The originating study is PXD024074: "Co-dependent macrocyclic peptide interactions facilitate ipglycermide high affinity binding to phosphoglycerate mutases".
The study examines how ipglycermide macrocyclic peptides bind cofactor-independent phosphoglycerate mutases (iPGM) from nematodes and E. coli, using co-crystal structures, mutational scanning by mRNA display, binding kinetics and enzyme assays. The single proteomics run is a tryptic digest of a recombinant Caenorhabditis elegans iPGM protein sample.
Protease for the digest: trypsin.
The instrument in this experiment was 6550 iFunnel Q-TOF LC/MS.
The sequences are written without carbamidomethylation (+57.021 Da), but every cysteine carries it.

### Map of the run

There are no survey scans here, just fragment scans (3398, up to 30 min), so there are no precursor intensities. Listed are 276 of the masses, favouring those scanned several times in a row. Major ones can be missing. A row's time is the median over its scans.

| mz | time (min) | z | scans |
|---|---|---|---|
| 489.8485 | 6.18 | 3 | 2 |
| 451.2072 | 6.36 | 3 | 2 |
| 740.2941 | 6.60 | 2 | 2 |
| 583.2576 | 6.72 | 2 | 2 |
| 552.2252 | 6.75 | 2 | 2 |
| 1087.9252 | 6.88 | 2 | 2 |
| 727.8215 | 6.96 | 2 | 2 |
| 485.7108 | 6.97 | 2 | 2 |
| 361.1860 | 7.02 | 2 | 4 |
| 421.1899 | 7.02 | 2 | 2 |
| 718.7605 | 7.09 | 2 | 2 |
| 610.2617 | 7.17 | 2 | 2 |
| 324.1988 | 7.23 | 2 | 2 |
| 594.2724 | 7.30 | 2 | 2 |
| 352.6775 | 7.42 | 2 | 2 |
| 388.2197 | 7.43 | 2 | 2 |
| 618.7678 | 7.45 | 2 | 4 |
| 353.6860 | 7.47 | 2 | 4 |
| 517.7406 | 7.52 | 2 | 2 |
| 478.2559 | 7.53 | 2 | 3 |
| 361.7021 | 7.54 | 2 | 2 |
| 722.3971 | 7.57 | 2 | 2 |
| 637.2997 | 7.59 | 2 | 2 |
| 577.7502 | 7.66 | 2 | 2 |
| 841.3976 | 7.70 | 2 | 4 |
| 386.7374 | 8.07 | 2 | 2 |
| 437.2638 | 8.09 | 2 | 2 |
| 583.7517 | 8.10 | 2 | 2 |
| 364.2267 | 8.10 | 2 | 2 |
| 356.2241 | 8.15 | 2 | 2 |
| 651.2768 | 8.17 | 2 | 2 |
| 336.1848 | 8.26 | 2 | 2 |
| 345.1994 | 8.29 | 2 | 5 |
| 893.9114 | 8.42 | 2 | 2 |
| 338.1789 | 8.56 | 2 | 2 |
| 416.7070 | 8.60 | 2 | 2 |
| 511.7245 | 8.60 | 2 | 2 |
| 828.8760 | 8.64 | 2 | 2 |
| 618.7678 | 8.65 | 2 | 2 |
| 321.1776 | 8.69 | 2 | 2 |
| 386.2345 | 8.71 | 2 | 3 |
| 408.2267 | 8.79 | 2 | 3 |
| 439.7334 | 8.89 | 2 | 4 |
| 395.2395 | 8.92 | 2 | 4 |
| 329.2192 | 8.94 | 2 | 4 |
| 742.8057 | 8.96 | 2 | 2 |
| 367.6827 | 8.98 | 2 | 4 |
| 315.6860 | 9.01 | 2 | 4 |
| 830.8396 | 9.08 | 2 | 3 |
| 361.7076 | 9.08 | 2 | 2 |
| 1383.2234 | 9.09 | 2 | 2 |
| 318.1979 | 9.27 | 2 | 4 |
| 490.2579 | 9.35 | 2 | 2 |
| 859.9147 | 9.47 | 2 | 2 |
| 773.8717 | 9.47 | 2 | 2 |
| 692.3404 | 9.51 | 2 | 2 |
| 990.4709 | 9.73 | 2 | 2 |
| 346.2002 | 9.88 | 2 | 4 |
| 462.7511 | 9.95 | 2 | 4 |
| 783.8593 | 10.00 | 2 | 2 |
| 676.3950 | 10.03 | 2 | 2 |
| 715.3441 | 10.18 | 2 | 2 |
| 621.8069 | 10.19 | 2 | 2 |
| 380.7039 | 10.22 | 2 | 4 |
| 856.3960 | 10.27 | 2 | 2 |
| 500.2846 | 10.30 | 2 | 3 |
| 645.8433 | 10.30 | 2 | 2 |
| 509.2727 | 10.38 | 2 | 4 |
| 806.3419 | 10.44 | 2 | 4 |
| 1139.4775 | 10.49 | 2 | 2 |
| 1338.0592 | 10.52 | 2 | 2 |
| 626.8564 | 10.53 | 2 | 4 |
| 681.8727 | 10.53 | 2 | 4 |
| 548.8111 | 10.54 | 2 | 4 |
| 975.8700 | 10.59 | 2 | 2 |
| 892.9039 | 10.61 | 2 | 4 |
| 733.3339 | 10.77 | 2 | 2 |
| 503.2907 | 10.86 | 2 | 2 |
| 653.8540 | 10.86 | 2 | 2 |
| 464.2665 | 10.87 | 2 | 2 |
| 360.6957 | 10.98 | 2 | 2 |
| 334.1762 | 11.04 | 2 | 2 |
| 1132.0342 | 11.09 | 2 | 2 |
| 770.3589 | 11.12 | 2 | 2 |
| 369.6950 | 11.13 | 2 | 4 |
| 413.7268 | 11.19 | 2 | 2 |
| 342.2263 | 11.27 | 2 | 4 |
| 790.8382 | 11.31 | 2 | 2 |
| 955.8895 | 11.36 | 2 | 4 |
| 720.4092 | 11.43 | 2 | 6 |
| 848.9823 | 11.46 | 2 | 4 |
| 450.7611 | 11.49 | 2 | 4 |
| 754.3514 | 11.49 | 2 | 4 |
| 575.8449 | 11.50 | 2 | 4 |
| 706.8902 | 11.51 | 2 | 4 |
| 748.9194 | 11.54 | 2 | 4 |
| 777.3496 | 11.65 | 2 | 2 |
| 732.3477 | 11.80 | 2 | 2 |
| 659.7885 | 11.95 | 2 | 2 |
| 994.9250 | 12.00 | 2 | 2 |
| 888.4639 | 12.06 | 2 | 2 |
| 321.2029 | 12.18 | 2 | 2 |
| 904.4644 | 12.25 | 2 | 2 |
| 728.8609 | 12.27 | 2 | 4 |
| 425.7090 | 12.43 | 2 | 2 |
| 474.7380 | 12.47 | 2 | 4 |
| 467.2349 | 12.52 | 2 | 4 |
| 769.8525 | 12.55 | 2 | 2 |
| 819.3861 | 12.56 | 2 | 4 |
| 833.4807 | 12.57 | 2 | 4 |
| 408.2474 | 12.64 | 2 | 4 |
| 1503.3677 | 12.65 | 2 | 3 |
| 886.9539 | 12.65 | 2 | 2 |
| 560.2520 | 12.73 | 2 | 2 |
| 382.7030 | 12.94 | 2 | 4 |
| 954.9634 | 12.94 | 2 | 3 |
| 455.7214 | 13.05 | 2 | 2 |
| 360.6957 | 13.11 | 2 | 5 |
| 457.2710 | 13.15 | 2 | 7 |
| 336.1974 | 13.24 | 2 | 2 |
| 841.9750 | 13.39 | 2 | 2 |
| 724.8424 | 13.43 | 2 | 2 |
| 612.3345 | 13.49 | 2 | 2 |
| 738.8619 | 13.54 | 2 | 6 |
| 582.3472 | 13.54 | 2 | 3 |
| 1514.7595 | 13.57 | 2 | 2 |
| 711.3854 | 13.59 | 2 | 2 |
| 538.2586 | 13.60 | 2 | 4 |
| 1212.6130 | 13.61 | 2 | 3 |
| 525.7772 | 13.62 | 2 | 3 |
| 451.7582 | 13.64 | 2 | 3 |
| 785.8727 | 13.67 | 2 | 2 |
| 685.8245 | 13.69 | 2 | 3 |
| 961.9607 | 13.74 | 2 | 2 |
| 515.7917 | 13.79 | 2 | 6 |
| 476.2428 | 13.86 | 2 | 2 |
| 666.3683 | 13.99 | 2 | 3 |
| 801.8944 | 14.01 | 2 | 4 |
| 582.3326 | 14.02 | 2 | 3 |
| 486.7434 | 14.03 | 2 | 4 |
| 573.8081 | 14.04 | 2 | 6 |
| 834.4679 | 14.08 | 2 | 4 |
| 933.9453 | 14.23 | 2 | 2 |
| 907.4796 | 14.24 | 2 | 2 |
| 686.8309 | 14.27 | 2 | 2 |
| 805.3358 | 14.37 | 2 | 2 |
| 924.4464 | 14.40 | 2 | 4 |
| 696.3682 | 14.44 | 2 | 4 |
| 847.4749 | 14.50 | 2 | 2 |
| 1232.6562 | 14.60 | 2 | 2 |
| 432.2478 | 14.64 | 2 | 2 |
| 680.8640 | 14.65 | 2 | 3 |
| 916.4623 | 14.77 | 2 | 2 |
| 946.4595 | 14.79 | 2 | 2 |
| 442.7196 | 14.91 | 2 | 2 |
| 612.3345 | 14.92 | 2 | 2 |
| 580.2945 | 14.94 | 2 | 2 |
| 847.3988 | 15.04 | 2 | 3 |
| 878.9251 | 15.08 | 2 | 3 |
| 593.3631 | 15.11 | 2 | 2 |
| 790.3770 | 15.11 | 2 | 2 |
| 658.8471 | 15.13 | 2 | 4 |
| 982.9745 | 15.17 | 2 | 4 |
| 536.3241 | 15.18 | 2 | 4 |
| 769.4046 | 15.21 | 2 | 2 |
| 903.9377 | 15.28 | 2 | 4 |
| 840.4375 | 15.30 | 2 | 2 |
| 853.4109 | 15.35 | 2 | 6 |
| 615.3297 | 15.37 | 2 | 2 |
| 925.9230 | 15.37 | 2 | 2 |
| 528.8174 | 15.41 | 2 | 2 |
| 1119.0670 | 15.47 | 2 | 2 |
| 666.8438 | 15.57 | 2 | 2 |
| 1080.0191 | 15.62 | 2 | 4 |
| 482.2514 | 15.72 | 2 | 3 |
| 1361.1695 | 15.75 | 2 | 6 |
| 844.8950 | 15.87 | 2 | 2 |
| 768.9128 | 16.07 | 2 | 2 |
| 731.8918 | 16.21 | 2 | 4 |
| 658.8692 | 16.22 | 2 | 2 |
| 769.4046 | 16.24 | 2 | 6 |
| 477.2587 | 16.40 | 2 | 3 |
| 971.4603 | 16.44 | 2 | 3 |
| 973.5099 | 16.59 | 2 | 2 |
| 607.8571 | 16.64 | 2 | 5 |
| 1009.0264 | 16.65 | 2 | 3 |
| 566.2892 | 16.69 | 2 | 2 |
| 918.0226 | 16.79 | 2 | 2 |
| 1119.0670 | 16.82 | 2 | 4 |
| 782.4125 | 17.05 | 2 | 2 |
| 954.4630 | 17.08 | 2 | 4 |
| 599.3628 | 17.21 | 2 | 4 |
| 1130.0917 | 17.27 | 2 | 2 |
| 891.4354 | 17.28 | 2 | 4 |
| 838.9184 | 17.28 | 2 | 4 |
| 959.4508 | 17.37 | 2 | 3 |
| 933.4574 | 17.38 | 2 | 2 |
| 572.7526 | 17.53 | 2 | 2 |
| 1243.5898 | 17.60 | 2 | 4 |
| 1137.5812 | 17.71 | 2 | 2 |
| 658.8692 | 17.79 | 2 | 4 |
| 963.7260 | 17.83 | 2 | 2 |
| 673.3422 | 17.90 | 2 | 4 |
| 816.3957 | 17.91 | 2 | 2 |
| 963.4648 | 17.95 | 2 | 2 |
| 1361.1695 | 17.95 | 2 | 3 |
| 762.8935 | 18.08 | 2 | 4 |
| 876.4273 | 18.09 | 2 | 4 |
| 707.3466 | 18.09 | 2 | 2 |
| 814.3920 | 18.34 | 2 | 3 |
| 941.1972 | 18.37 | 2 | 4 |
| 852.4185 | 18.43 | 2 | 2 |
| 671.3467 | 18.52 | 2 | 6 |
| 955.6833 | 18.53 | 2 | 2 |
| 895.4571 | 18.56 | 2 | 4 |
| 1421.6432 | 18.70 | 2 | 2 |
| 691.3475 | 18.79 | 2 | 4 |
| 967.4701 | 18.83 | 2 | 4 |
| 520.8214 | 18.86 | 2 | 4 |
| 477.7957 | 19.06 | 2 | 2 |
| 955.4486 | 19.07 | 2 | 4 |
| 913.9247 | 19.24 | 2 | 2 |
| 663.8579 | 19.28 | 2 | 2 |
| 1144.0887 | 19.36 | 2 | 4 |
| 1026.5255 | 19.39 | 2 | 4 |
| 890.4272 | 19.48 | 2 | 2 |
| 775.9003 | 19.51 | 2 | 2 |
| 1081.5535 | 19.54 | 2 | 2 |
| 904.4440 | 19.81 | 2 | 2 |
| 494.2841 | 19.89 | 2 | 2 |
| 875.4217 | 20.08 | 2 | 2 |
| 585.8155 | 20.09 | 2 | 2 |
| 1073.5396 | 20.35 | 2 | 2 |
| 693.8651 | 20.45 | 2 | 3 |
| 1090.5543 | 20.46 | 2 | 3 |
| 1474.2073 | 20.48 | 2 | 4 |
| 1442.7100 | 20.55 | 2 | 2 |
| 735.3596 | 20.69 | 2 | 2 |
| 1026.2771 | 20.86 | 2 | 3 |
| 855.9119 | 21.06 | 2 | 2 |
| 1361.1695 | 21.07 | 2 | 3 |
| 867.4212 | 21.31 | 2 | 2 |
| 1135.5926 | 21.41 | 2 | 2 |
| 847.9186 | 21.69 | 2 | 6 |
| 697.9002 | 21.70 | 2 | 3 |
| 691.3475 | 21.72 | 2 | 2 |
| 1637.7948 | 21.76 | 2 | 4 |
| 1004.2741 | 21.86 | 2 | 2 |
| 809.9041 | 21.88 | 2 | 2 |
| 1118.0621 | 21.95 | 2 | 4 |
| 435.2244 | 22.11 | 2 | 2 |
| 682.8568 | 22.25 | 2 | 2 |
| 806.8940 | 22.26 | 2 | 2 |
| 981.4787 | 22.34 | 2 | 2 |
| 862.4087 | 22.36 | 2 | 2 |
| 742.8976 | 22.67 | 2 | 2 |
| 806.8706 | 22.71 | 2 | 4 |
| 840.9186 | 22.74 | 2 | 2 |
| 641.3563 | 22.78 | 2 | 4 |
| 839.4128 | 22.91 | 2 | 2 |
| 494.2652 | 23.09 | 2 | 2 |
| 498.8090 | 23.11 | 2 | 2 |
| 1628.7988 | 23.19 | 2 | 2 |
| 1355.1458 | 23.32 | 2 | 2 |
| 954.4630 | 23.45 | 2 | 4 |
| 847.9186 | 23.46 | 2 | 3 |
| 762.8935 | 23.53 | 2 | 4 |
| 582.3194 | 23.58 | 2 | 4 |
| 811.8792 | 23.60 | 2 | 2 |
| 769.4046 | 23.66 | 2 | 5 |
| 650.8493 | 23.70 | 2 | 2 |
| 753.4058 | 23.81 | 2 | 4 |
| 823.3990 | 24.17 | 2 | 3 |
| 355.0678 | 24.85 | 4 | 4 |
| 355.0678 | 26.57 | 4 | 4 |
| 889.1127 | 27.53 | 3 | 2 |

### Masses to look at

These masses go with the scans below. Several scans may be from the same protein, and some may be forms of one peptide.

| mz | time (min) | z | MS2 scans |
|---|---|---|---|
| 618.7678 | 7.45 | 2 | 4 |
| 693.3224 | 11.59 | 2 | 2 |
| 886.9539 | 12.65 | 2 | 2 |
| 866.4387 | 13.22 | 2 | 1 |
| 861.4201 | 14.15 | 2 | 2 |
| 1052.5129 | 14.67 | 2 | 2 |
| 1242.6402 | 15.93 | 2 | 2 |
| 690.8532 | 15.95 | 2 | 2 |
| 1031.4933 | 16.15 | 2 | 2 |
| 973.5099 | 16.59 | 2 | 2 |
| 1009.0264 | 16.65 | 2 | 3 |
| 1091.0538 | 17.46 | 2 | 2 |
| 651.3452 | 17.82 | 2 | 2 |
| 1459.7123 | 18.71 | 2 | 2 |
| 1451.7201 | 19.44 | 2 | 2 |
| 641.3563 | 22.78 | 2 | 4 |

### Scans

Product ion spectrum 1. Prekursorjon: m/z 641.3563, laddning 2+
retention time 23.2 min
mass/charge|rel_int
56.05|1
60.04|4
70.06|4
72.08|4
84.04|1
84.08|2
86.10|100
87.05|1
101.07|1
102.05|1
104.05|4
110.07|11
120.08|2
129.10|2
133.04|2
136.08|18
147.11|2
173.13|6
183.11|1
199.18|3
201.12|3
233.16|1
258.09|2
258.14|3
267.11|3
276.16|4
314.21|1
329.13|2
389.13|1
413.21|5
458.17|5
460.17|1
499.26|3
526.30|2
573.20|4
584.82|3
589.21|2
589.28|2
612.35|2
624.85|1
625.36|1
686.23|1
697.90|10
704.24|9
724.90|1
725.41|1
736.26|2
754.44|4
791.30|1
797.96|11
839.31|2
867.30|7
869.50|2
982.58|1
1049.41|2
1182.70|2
Peptide matches:
- LNRLCVLHEK 0.90
Protein: Albumin (ALB, P02769, Bos taurus), a common contaminant
Peak annotations:
ion	m/z
imm V	72.08
imm E-H2O	84.04
imm K-NH3	84.08
imm L/I	86.10
imm N	87.05
imm E	102.05
imm H	110.07
y1-H2O	129.10
imm C(cam)	133.04
y1	147.11
y2-H2O	258.14
int. HE	267.11
y2	276.16
y3	413.21
y4	526.30
y9^2+	584.82
b7	869.50

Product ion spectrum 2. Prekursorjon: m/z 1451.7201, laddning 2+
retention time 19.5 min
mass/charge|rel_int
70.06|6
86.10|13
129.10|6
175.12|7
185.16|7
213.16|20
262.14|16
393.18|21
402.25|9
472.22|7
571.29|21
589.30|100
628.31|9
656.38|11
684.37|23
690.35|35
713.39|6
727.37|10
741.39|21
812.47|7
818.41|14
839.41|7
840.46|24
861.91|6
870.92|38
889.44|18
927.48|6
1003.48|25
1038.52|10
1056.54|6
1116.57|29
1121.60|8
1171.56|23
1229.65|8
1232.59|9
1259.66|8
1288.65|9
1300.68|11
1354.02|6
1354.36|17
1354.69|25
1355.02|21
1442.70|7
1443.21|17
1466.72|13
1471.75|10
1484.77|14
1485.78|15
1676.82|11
Peptide matches:
- IVIDGWGVSEDPYGNAILNAQTPVMDK 0.99
Protein: 2,3-bisphosphoglycerate-independent phosphoglycerate mutase (ipgm-1, G5EFZ1, Caenorhabditis elegans)
Peak annotations:
ion	m/z
imm P	70.06
imm L/I	86.10
y1-H2O	129.10
a2	185.16
b2	213.16
y2	262.14
y3	393.18
int. IDGW	472.22
y5-H2O	571.29
y5	589.30
a6	656.38
b6	684.37
y6	690.35
a7	713.39
y14-H2O^2+	727.37
b7	741.39
a8	812.47
y7	818.41
b8	840.46
y8	889.44
b9	927.48
y9	1003.48
b10-H2O	1038.52
b10	1056.54
y10	1116.57
b11	1171.56
y11	1229.65
y12	1300.68
prec-H2O^2+	1442.70
prec-NH3^2+	1443.21
y14	1471.75

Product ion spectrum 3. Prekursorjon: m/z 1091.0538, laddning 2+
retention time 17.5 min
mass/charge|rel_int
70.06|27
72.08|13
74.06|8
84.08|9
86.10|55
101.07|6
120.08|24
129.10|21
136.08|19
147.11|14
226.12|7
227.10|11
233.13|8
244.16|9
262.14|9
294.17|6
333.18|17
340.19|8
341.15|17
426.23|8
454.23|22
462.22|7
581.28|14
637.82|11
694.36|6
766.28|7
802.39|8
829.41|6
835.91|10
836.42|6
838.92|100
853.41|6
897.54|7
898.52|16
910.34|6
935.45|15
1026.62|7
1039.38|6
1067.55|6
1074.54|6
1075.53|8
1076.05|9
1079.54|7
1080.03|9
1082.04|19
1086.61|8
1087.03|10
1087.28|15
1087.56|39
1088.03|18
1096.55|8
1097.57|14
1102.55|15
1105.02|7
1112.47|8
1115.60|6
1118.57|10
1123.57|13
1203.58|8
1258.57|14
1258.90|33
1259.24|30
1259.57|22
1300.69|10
Peptide matches:
- YAADETDEFLKPIILQ(deam)GEK 0.80
- something unlisted 0.20
Protein: 2,3-bisphosphoglycerate-independent phosphoglycerate mutase (ipgm-1, G5EFZ1, Caenorhabditis elegans), if the peptide is right
Peak annotations:
ion	m/z
imm P	70.06
imm T	74.06
imm K-NH3	84.08
imm L/I	86.10
imm F	120.08
y1-H2O	129.10
imm Y	136.08
y1	147.11
y3	333.18
y4	462.22
b7	766.28
y8	898.52
y9	1026.62
prec-H2O^2+	1082.04

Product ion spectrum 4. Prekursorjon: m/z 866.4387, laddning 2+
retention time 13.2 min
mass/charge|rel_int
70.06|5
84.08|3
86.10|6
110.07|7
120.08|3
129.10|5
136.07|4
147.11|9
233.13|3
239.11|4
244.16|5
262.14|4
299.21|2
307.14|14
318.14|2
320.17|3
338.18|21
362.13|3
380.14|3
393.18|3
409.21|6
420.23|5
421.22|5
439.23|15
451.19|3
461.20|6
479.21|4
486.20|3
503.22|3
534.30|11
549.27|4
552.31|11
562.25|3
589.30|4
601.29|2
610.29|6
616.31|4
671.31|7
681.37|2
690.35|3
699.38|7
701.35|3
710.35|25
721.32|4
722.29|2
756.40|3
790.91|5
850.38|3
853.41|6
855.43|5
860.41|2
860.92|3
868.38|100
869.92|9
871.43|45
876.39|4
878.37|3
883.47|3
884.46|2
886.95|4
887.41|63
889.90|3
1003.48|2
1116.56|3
Compared with scan 2, the neutral mass is about 1170.56 Da lighter. Recurring here: that scan's y2, y3, y5, y6, y9 and y10.
Peptide matches:
- PYGNAILNAQTPVMDK 0.99
Protein: 2,3-bisphosphoglycerate-independent phosphoglycerate mutase (ipgm-1, G5EFZ1, Caenorhabditis elegans)
Peak annotations:
ion	m/z
imm P	70.06
imm K-NH3	84.08
imm L/I	86.10
y1-H2O	129.10
imm Y	136.07
y1	147.11
a2	233.13
y2	262.14
b3	318.14
y3	393.18
b5-NH3	486.20
b5	503.22
y5	589.30
b6	616.31
y6	690.35
y8-H2O	871.43
y9	1003.48
y10	1116.56

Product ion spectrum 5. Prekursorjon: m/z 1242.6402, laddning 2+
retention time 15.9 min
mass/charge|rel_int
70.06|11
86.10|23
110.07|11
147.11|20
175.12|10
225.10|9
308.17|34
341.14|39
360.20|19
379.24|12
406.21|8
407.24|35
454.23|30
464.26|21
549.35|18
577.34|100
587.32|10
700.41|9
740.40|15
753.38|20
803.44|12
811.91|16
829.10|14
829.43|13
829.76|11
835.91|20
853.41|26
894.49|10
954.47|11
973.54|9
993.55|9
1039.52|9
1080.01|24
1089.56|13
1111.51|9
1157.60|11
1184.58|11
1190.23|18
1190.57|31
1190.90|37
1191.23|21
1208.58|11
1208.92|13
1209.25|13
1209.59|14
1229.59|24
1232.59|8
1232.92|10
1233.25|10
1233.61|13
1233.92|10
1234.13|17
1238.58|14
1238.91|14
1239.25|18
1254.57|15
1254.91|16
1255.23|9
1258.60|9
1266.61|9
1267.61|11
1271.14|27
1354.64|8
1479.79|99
Peptide matches:
- GLHVGLPEGLMGNSEVGHLNIGAGR 0.99
Protein: 2,3-bisphosphoglycerate-independent phosphoglycerate mutase (ipgm-1, G5EFZ1, Caenorhabditis elegans)
Peak annotations:
ion	m/z
imm P	70.06
imm L/I	86.10
imm H	110.07
y1	175.12
b3	308.17
y4	360.20
a4	379.24
b4	407.24
b5	464.26
a6	549.35
b6	577.34
y6	587.32
y7	700.41
b8	803.44
y9	894.49
y19^2+	954.47
b10	973.54
y10	993.55
y21^2+	1039.52
y23^2+	1157.60
prec-NH3^2+	1234.13

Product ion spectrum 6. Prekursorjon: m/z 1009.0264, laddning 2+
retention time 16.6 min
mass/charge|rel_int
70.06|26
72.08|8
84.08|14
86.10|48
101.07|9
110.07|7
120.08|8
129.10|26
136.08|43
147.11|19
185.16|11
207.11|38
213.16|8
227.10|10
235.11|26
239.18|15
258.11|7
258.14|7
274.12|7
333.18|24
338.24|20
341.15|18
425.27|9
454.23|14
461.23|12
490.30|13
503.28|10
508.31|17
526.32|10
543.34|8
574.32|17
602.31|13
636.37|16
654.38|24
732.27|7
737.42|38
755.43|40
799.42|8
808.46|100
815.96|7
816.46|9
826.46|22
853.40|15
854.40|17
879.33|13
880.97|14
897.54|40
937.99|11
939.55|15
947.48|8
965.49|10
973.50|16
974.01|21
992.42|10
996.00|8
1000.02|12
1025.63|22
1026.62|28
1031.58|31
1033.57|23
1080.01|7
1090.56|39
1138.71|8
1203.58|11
Peptide matches:
- AADETDEFLKPIILQGEK 0.99
Protein: 2,3-bisphosphoglycerate-independent phosphoglycerate mutase (ipgm-1, G5EFZ1, Caenorhabditis elegans)
Peak annotations:
ion	m/z
imm P	70.06
imm K-NH3	84.08
imm L/I	86.10
imm Q	101.07
imm F	120.08
y1-H2O	129.10
y1	147.11
b3	258.11
y2-H2O	258.14
y3	333.18
y4	461.23
y5	574.32
b7	732.27
y14^2+	815.96
y14^2+ isotope	816.46
b8	879.33
y8	897.54
y16^2+	937.99
y17^2+	973.50
y17^2+ isotope	974.01
b9	992.42
prec-H2O^2+	1000.02
y9	1025.63
y10	1138.71

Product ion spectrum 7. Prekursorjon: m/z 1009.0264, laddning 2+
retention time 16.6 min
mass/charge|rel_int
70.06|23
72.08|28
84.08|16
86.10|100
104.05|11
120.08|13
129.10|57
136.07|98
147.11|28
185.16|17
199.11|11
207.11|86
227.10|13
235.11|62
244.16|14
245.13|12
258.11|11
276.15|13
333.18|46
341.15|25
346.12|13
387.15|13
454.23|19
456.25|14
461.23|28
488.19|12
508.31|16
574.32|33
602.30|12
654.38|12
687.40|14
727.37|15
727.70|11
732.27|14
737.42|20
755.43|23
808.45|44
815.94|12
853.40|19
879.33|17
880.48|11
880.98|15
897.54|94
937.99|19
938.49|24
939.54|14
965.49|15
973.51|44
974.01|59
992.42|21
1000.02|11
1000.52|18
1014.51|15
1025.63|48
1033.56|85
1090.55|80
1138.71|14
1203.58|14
The same precursor as scan 6 and at about the same time. Shared peaks include that scan's y4, y5, y8, y9, y10, y14^2+, y16^2+ and y17^2+.
Peptide matches:
- AADETDEFLKPIILQGEK 0.99
Protein: 2,3-bisphosphoglycerate-independent phosphoglycerate mutase (ipgm-1, G5EFZ1, Caenorhabditis elegans)
Peak annotations:
ion	m/z
imm P	70.06
imm K-NH3	84.08
imm L/I	86.10
imm F	120.08
y1-H2O	129.10
y1	147.11
b3	258.11
y2	276.15
y3	333.18
int. DET	346.12
b4	387.15
y4	461.23
b5	488.19
y5	574.32
y6	687.40
b7	732.27
y14^2+	815.94
b8	879.33
y15^2+	880.48
y15^2+ isotope	880.98
y8	897.54
y16^2+	937.99
y16^2+ isotope	938.49
y17^2+	973.51
y17^2+ isotope	974.01
b9	992.42
prec-H2O^2+	1000.02
prec-NH3^2+	1000.52
y9	1025.63
y10	1138.71

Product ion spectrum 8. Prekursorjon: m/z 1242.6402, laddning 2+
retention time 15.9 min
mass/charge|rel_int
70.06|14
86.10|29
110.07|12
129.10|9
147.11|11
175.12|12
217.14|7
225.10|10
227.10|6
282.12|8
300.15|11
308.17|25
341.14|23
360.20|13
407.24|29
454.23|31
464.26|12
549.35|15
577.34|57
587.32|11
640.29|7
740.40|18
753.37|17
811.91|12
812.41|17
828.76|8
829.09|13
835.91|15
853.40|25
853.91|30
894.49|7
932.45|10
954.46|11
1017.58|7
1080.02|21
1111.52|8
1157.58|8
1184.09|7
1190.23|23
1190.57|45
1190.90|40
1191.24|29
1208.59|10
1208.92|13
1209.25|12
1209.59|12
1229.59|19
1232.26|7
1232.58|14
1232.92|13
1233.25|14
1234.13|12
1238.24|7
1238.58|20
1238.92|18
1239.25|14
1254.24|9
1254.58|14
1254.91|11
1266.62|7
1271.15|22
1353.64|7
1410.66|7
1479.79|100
Same precursor as scan 5 and at about the same time. The peaks in common include that scan's b5, b6, y1, y4, y6, y9, y19^2+ and y23^2+.
Peptide matches:
- GLHVGLPEGLMGNSEVGHLNIGAGR 0.90
Protein: 2,3-bisphosphoglycerate-independent phosphoglycerate mutase (ipgm-1, G5EFZ1, Caenorhabditis elegans)
Peak annotations:
ion	m/z
imm P	70.06
imm L/I	86.10
imm H	110.07
y1	175.12
int. EGL	300.15
b3	308.17
y4	360.20
b4	407.24
b5	464.26
a6	549.35
b6	577.34
y6	587.32
y9	894.49
y19^2+	954.46
y23^2+	1157.58
prec-NH3^2+	1234.13

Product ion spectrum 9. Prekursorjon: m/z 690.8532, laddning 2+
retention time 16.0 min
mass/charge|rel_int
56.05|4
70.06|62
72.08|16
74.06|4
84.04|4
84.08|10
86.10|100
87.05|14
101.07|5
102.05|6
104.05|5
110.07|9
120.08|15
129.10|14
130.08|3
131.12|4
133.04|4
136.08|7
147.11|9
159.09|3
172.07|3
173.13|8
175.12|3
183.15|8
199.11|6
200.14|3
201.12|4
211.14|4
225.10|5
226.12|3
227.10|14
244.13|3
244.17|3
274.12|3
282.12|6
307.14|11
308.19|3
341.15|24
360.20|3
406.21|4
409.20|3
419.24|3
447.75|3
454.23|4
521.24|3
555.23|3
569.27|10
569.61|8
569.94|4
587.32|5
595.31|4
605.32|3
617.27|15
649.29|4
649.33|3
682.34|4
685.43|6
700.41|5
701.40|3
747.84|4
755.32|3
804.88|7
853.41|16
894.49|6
Against scan 5, the neutral mass is about 1103.57 Da lighter. The peaks in common include scan 5's y1, y4, y6, y7 and y9.
Peptide matches:
- GNSEVGHLNIGAGR 0.65
- something unlisted 0.35
Protein: 2,3-bisphosphoglycerate-independent phosphoglycerate mutase (ipgm-1, G5EFZ1, Caenorhabditis elegans), if the peptide is right
Peak annotations:
ion	m/z
imm V	72.08
imm E-H2O	84.04
imm L/I	86.10
imm N	87.05
imm E	102.05
imm H	110.07
b2	172.07
y1	175.12
y4	360.20
y8^2+	419.24
y9^2+	447.75
y6	587.32
y12^2+	605.32
prec-NH3^2+	682.34
y7	700.41
y9	894.49

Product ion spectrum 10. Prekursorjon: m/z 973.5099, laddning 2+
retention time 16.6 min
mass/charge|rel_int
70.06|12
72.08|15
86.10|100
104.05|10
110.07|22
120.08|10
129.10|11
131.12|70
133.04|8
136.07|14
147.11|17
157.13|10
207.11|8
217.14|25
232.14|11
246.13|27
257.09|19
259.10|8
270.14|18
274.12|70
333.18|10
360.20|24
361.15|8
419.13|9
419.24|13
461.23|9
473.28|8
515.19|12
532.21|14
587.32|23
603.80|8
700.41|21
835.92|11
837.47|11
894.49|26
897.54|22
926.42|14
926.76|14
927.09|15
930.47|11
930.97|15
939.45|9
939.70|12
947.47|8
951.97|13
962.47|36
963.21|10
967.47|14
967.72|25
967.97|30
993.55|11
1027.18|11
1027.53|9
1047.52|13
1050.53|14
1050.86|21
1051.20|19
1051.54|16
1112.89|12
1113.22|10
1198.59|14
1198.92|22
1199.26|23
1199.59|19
Peptide matches:
- ADETDEFLKPIILQGEK 0.45
- something unlisted 0.55
Protein: 2,3-bisphosphoglycerate-independent phosphoglycerate mutase (ipgm-1, G5EFZ1, Caenorhabditis elegans), if the peptide is right
Peak annotations:
ion	m/z
imm P	70.06
imm L/I	86.10
imm F	120.08
y1-H2O	129.10
y1	147.11
y3	333.18
y4	461.23
y8	897.54

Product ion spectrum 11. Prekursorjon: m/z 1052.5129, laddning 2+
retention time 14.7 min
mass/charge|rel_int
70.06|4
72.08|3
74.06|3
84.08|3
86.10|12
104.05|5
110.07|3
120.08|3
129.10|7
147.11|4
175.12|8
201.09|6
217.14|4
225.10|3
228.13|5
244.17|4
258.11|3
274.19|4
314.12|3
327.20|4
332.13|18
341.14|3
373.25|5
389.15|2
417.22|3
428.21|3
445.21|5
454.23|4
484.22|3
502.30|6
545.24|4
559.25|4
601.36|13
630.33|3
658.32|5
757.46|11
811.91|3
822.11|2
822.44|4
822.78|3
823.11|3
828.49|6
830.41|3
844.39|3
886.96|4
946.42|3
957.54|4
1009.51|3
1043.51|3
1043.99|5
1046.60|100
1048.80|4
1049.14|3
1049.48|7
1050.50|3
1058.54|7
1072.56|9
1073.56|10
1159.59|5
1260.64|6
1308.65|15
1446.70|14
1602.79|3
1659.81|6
Peptide matches:
- EAMIGGVGETSDEAGVVEVVR 0.99
Protein: 2,3-bisphosphoglycerate-independent phosphoglycerate mutase (ipgm-1, G5EFZ1, Caenorhabditis elegans)
Peak annotations:
ion	m/z
imm V	72.08
imm L/I	86.10
imm M	104.05
y1	175.12
b2	201.09
int. IGG	228.13
int. EAG	258.11
y2	274.19
b3-H2O	314.12
int. IGGV	327.20
b3	332.13
y3	373.25
a4	417.22
b4	445.21
b5-H2O	484.22
y4	502.30
b6	559.25
y5	601.36
a7	630.33
b7	658.32
y7	757.46
y8	828.49
y17^2+	830.41
b9	844.39
y18^2+	886.96
y9	957.54
prec-H2O^2+	1043.51
prec-NH3^2+	1043.99
y10	1072.56
y10 isotope	1073.56
y11	1159.59
y12	1260.64
y14	1446.70
y16	1602.79
y17	1659.81

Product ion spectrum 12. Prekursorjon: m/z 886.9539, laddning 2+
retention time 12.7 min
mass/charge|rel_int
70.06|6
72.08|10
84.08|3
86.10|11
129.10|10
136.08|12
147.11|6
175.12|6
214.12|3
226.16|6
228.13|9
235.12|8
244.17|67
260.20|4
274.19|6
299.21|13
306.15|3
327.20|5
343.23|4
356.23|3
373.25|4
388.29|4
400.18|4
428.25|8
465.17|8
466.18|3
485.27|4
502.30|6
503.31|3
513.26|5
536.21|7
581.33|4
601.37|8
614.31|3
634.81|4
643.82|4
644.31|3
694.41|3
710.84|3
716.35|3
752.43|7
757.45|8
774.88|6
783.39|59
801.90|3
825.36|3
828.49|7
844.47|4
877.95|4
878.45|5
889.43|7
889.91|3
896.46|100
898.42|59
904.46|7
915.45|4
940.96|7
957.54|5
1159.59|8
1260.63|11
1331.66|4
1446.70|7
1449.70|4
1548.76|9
Against scan 11, the neutral mass is about 331.12 Da lighter. Shared peaks include that scan's y4, y5, y7, y8, y9, y11, y12 and y14. Shifted by that mass: scan 11's b6 to 228.13 (b3 here), b7 to 327.20 (b4 here), b9 to 513.26 (b6 here).
Peptide matches:
- IGGVGETSDEAGVVEVVR 0.99
Protein: 2,3-bisphosphoglycerate-independent phosphoglycerate mutase (ipgm-1, G5EFZ1, Caenorhabditis elegans)
Peak annotations:
ion	m/z
imm V	72.08
imm L/I	86.10
y1	175.12
int. GGV	214.12
b3	228.13
y2	274.19
a4	299.21
b4	327.20
y3-NH3	356.23
y3	373.25
y4-NH3	485.27
y4	502.30
b6	513.26
y5	601.37
b7	614.31
y7	757.45
y16^2+	801.90
y8	828.49
prec-H2O^2+	877.95
prec-NH3^2+	878.45
y9	957.54
y11	1159.59
y12	1260.63
y14	1446.70

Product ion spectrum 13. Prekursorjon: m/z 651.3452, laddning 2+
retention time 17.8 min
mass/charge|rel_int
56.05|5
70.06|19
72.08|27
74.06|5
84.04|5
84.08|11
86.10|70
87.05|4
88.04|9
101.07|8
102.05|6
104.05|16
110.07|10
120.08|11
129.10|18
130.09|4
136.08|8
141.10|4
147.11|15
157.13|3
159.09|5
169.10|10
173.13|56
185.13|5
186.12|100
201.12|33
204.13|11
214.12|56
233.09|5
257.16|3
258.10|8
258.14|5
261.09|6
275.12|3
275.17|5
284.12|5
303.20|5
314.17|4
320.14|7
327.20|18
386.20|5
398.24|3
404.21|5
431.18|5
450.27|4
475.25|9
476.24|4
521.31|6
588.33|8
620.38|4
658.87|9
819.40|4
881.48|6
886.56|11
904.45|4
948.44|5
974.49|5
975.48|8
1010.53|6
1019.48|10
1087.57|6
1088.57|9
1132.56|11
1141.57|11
Peptide matches:
- NVLAEWLAEQK with an M+1 precursor 0.75
- something unlisted 0.25
Protein: 2,3-bisphosphoglycerate-independent phosphoglycerate mutase (ipgm-1, G5EFZ1, Caenorhabditis elegans), if the peptide is right
Peak annotations:
ion	m/z
imm V	72.08
imm E-H2O	84.04
imm K-NH3	84.08
imm L/I	86.10
a1	87.05
imm Q	101.07
imm E	102.05
y1-H2O	129.10
y1-NH3	130.09
y1	147.11
int. LA-CO	157.13
imm W	159.09
int. LA	185.13
a2	186.12
b2	214.12
y2-H2O	257.16
y2-NH3	258.14
y2	275.17
int. LAE	314.17
b3	327.20
y3-H2O	386.20
b4	398.24
y3	404.21
y4	475.25
y5	588.33
y8	974.49
y9	1087.57

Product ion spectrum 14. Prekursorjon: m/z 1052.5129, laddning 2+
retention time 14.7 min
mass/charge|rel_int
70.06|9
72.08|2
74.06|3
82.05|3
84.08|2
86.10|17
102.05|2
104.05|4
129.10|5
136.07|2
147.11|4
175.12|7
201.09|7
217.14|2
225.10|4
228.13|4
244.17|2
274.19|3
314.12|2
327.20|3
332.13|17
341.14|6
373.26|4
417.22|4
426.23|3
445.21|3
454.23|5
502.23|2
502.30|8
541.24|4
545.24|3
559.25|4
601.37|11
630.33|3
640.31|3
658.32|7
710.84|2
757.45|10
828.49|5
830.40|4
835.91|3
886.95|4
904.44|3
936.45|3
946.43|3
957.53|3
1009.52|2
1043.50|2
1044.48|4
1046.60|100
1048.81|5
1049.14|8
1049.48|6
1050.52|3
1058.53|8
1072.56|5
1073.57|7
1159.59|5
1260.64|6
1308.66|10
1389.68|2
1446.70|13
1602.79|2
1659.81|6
Same precursor as scan 11 and at about the same time. Shared peaks include that scan's y10, y11, y12, y14, y16, y17, y17^2+ and y18^2+.
Peptide matches:
- EAMIGGVGETSDEAGVVEVVR 0.99
Protein: 2,3-bisphosphoglycerate-independent phosphoglycerate mutase (ipgm-1, G5EFZ1, Caenorhabditis elegans)
Peak annotations:
ion	m/z
imm V	72.08
imm T	74.06
imm L/I	86.10
a1	102.05
imm M	104.05
y1	175.12
b2	201.09
int. IGG	228.13
y2	274.19
b3-H2O	314.12
int. IGGV	327.20
b3	332.13
y3	373.26
a4	417.22
b4	445.21
b5	502.23
y4	502.30
b6-H2O	541.24
b6	559.25
y5	601.37
a7	630.33
b7-H2O	640.31
b7	658.32
y7	757.45
y8	828.49
y17^2+	830.40
y18^2+	886.95
y9	957.53
prec-H2O^2+	1043.50
y10	1072.56
y11	1159.59
y12	1260.64
y13	1389.68
y14	1446.70
y16	1602.79
y17	1659.81

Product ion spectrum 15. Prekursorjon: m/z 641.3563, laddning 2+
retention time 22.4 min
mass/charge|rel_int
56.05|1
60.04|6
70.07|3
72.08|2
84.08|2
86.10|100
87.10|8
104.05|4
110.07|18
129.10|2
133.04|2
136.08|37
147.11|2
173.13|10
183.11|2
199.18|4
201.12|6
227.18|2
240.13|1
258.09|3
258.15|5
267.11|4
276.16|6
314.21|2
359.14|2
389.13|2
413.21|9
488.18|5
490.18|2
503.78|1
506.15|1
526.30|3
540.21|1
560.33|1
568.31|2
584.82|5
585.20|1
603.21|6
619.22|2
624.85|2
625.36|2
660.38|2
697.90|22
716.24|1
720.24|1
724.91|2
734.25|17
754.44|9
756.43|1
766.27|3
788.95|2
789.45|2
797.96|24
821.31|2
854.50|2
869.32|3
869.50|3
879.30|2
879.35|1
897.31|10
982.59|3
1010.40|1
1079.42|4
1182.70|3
The same precursor as scan 1. Shared peaks include that scan's b7, y1, y2, y3, y4 and y9^2+.
Peptide matches:
- LNRLCVLHEK 0.85
- something unlisted 0.15
Protein: Albumin (ALB, P02769, Bos taurus), a common contaminant
Peak annotations:
ion	m/z
imm V	72.08
imm K-NH3	84.08
imm L/I	86.10
imm L/I isotope	87.10
imm H	110.07
y1-H2O	129.10
imm C(cam)	133.04
y1	147.11
y2-H2O	258.15
int. HE	267.11
y2	276.16
y3	413.21
b8^2+	503.78
y4	526.30
b9^2+	568.31
y9^2+	584.82
b6	756.43
b7	869.50

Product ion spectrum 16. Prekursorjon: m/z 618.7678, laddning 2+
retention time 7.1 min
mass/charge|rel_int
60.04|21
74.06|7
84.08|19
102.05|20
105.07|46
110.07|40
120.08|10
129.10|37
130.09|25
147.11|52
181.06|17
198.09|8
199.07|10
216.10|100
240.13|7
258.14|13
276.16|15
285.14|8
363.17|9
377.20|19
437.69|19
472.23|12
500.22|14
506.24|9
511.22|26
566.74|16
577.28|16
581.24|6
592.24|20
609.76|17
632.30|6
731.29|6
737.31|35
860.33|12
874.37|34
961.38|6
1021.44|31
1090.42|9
Peptide matches:
- SQFHCAETEK 0.99
Protein: 2,3-bisphosphoglycerate-independent phosphoglycerate mutase (ipgm-1, G5EFZ1, Caenorhabditis elegans)
Peak annotations:
ion	m/z
a1	60.04
imm T	74.06
imm K-NH3	84.08
imm E	102.05
imm H	110.07
imm F	120.08
y1-H2O	129.10
y1-NH3	130.09
y1	147.11
b2-H2O	198.09
b2-NH3	199.07
b2	216.10
y2-H2O	258.14
y2	276.16
b3	363.17
y3	377.20
y7^2+	437.69
a4	472.23
b4	500.22
y4	506.24
y8^2+	511.22
y9-NH3^2+	566.74
y5	577.28
prec-H2O^2+	609.76
b6	731.29
y6	737.31
b7	860.33
y7	874.37
b8	961.38
y8	1021.44
b9	1090.42

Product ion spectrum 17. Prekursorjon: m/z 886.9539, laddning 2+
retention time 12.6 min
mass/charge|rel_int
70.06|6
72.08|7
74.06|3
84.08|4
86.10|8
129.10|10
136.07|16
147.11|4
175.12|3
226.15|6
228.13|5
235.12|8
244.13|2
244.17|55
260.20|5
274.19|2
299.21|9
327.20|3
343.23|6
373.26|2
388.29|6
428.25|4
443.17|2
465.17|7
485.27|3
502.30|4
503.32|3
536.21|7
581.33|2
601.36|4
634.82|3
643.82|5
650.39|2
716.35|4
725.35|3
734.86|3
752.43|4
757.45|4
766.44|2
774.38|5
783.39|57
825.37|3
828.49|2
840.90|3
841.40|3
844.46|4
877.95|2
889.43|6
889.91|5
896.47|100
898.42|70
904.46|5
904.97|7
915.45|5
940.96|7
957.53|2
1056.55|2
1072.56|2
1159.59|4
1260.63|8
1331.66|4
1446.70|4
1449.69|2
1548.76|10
The same precursor as scan 12 and at about the same time. Shared peaks include that scan's y4, y5, y7, y8, y9, y11, y12 and y14.
Peptide matches:
- IGGVGETSDEAGVVEVVR 0.90
Protein: 2,3-bisphosphoglycerate-independent phosphoglycerate mutase (ipgm-1, G5EFZ1, Caenorhabditis elegans)
Peak annotations:
ion	m/z
imm V	72.08
imm T	74.06
imm L/I	86.10
y1	175.12
b3	228.13
y2	274.19
a4	299.21
b4	327.20
y3	373.26
y4-NH3	485.27
y4	502.30
y5	601.36
y7	757.45
y8	828.49
prec-H2O^2+	877.95
y9	957.53
y10	1072.56
y11	1159.59
y12	1260.63
y14	1446.70

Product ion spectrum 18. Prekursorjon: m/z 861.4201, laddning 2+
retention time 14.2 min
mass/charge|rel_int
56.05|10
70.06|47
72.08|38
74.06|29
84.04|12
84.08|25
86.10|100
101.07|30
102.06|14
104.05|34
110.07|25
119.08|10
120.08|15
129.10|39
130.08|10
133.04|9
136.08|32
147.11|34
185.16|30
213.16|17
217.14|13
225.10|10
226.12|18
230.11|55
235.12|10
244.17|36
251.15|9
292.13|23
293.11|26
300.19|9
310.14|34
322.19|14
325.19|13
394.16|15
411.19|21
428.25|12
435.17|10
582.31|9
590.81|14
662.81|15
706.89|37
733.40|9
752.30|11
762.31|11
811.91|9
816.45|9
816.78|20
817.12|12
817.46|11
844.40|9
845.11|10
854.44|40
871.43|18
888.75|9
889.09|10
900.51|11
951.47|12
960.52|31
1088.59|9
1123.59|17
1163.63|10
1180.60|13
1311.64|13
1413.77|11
Peptide matches:
- LAHPSNLQVYGMTQY 0.99
Protein: 2,3-bisphosphoglycerate-independent phosphoglycerate mutase (ipgm-1, G5EFZ1, Caenorhabditis elegans)
Peak annotations:
ion	m/z
imm P	70.06
imm V	72.08
imm T	74.06
imm Q-NH3	84.04
imm L/I	86.10
imm Q	101.07
imm M	104.05
imm H	110.07
imm Y	136.08
y2-H2O	292.13
y2-NH3	293.11
y2	310.14
b3	322.19
y3-NH3	394.16
y3	411.19
b11^2+	590.81
b7	733.40
y6	762.31
b9	960.52
b10	1123.59
b11	1180.60
b12	1311.64

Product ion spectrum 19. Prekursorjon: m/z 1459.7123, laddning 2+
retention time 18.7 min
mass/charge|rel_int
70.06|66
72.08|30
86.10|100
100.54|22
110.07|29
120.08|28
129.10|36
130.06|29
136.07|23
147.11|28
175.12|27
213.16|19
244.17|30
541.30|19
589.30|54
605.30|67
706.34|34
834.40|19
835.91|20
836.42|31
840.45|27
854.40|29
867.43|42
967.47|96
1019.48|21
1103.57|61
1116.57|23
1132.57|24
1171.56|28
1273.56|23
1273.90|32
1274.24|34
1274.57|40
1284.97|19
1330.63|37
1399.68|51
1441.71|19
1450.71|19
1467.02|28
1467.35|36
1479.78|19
Relative to scan 2, this peptide measures about 15.98 Da heavier. Recurring here: scan 2's b2, b8 and b11. Moved by the same mass: that scan's y5 to 605.30, y6 to 706.34, y7 to 834.40, y9 to 1019.48, y10 to 1132.57.
Peptide matches:
- IVIDGWGVSEDPYGNAILNAQTPVM(ox)DK 0.85
- something unlisted 0.15
Protein: 2,3-bisphosphoglycerate-independent phosphoglycerate mutase (ipgm-1, G5EFZ1, Caenorhabditis elegans)
Peak annotations:
ion	m/z
imm P	70.06
imm V	72.08
imm L/I	86.10
y1-H2O	129.10
imm Y	136.07
y1	147.11
b2	213.16
y5-CH4SO	541.30
y5	605.30
y6	706.34
y7	834.40
b8	840.45
y9	1019.48
y10	1132.57
b11	1171.56
prec-H2O^2+	1450.71

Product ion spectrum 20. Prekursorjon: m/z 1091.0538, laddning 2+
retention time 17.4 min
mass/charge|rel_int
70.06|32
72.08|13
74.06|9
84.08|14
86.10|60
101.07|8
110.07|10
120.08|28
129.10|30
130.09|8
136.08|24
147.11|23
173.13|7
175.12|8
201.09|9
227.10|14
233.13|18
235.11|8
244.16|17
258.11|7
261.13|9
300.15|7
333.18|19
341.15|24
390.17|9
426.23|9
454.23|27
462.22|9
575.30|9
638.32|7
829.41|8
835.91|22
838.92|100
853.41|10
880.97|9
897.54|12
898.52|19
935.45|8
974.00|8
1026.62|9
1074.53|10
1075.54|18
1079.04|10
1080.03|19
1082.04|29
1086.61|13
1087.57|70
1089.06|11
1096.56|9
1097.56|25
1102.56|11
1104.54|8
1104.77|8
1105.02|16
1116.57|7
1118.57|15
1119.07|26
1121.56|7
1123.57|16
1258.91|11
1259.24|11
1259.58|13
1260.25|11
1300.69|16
Peptide matches:
- YAADETDEFLKPIILQ(deam)GEK 0.90
Protein: 2,3-bisphosphoglycerate-independent phosphoglycerate mutase (ipgm-1, G5EFZ1, Caenorhabditis elegans)
Peak annotations:
ion	m/z
imm P	70.06
imm T	74.06
imm K-NH3	84.08
imm L/I	86.10
imm F	120.08
y1-H2O	129.10
y1-NH3	130.09
imm Y	136.08
y1	147.11
int. AAD	258.11
int. LQ(deam)G	300.15
y3	333.18
y4	462.22
y5	575.30
y15^2+	880.97
y8	898.52
y17^2+	974.00
y9	1026.62
prec-H2O^2+	1082.04

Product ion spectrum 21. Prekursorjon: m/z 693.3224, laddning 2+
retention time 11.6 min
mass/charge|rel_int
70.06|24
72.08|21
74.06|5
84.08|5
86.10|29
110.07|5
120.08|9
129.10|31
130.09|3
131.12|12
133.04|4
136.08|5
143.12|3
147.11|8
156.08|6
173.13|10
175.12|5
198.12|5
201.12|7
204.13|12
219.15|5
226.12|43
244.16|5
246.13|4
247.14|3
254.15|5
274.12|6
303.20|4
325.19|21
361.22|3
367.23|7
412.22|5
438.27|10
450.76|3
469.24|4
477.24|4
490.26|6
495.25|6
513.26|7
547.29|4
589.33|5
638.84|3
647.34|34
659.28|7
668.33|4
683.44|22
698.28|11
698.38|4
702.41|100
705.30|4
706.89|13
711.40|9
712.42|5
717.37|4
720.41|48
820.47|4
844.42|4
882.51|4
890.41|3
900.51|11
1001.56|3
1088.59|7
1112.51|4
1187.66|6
Peptide matches: none found

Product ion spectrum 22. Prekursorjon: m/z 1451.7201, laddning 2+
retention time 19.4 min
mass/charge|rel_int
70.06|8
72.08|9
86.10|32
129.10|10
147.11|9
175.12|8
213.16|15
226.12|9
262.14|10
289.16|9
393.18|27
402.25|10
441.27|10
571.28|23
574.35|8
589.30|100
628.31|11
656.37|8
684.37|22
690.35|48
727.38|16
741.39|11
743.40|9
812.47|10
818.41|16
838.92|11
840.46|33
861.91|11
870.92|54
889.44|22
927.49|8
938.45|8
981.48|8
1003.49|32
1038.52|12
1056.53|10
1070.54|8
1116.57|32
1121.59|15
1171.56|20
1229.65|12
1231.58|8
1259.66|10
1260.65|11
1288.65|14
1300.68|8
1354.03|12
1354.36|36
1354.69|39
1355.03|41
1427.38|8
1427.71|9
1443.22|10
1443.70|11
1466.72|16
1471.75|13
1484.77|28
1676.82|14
Same precursor as scan 2 and at about the same time. The peaks in common include scan 2's y6, y7, y8, y9, y10, y11, y12 and y14.
Peptide matches:
- IVIDGWGVSEDPYGNAILNAQTPVMDK 0.99
Protein: 2,3-bisphosphoglycerate-independent phosphoglycerate mutase (ipgm-1, G5EFZ1, Caenorhabditis elegans)
Peak annotations:
ion	m/z
imm P	70.06
imm V	72.08
imm L/I	86.10
y1-H2O	129.10
y1	147.11
b2	213.16
y2	262.14
y3	393.18
b4	441.27
y5-H2O	571.28
y5	589.30
a6	656.37
b6	684.37
y6	690.35
y14-H2O^2+	727.38
b7	741.39
a8	812.47
y7	818.41
b8	840.46
y8	889.44
b9	927.49
y9	1003.49
b10-H2O	1038.52
b10	1056.53
y10	1116.57
b11	1171.56
y11	1229.65
y23^2+	1231.58
y12	1300.68
prec-NH3^2+	1443.22
y14	1471.75

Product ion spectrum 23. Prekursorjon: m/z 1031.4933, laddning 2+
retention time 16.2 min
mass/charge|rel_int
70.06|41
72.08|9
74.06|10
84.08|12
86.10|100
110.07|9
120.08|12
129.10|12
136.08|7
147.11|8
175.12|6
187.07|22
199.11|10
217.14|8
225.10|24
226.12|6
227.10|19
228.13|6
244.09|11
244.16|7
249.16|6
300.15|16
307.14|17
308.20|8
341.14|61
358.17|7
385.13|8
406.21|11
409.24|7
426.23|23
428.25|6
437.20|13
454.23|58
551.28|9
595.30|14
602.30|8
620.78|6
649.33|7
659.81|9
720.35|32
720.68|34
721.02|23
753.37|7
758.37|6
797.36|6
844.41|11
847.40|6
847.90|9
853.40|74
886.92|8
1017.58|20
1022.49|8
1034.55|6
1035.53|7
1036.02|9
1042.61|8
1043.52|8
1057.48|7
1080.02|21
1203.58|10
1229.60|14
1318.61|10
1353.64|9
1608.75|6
Peptide matches:
- ENLPPLTADFAEDKDVCK 0.75
- something unlisted 0.25
Protein: Albumin (ALB, P02769, Bos taurus), a common contaminant, if the peptide is right
Peak annotations:
ion	m/z
imm P	70.06
imm V	72.08
imm T	74.06
imm K-NH3	84.08
imm L/I	86.10
imm F	120.08
y1-H2O	129.10
y1	147.11
b2	244.09
y2	307.14
int. LPP	308.20
y3	406.21
int. PPLT	409.24
a4	426.23
b4-NH3	437.20
b4	454.23
b5	551.28
int. PPLTAD	595.30
y5	649.33
y15-H2O^2+	844.41
y15^2+	853.40
prec-H2O^2+	1022.49
y14	1608.75

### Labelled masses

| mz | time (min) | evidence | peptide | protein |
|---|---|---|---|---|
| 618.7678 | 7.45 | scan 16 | SQFHCAETEK | ipgm-1 |
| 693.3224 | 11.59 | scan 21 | unknown | - |
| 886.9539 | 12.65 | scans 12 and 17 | IGGVGETSDEAGVVEVVR | ipgm-1 |
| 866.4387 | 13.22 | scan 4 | PYGNAILNAQTPVMDK | ipgm-1 |
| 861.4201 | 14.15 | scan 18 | LAHPSNLQVYGMTQY | ipgm-1 |
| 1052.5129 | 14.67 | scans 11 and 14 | EAMIGGVGETSDEAGVVEVVR | ipgm-1 |
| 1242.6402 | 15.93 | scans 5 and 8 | GLHVGLPEGLMGNSEVGHLNIGAGR | ipgm-1 |
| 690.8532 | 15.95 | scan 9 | GNSEVGHLNIGAGR (uncertain) | ipgm-1, if the peptide is right |
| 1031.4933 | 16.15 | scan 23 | ENLPPLTADFAEDKDVCK (uncertain) | ALB of Bos taurus, a contaminant, if the peptide is right |
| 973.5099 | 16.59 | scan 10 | ADETDEFLKPIILQGEK (only a guess) | ipgm-1, if the peptide is right |
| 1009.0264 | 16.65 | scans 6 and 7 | AADETDEFLKPIILQGEK | ipgm-1 |
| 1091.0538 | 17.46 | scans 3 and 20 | YAADETDEFLKPIILQ(deam)GEK | ipgm-1 |
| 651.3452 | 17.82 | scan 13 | NVLAEWLAEQK with an M+1 precursor (uncertain) | ipgm-1, if the peptide is right |
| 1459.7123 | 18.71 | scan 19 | IVIDGWGVSEDPYGNAILNAQTPVM(ox)DK | ipgm-1 |
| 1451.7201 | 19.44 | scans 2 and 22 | IVIDGWGVSEDPYGNAILNAQTPVMDK | ipgm-1 |
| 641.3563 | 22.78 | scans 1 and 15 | LNRLCVLHEK | ALB of Bos taurus, a contaminant |

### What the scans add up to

- Scans 2, 4, 5, 6, 7, 8, 11, 12, 14, 16, 17, 18, 19, 20 and 22: 9 peptides of 2,3-bisphosphoglycerate-independent phosphoglycerate mutase (ipgm-1, G5EFZ1, Caenorhabditis elegans). These scans cover residues 34-60, 73-97, 228-248, 251-269, 307-321 and 350-359 of its 539 residues. Scans 3, 9, 10 and 13 may belong here too.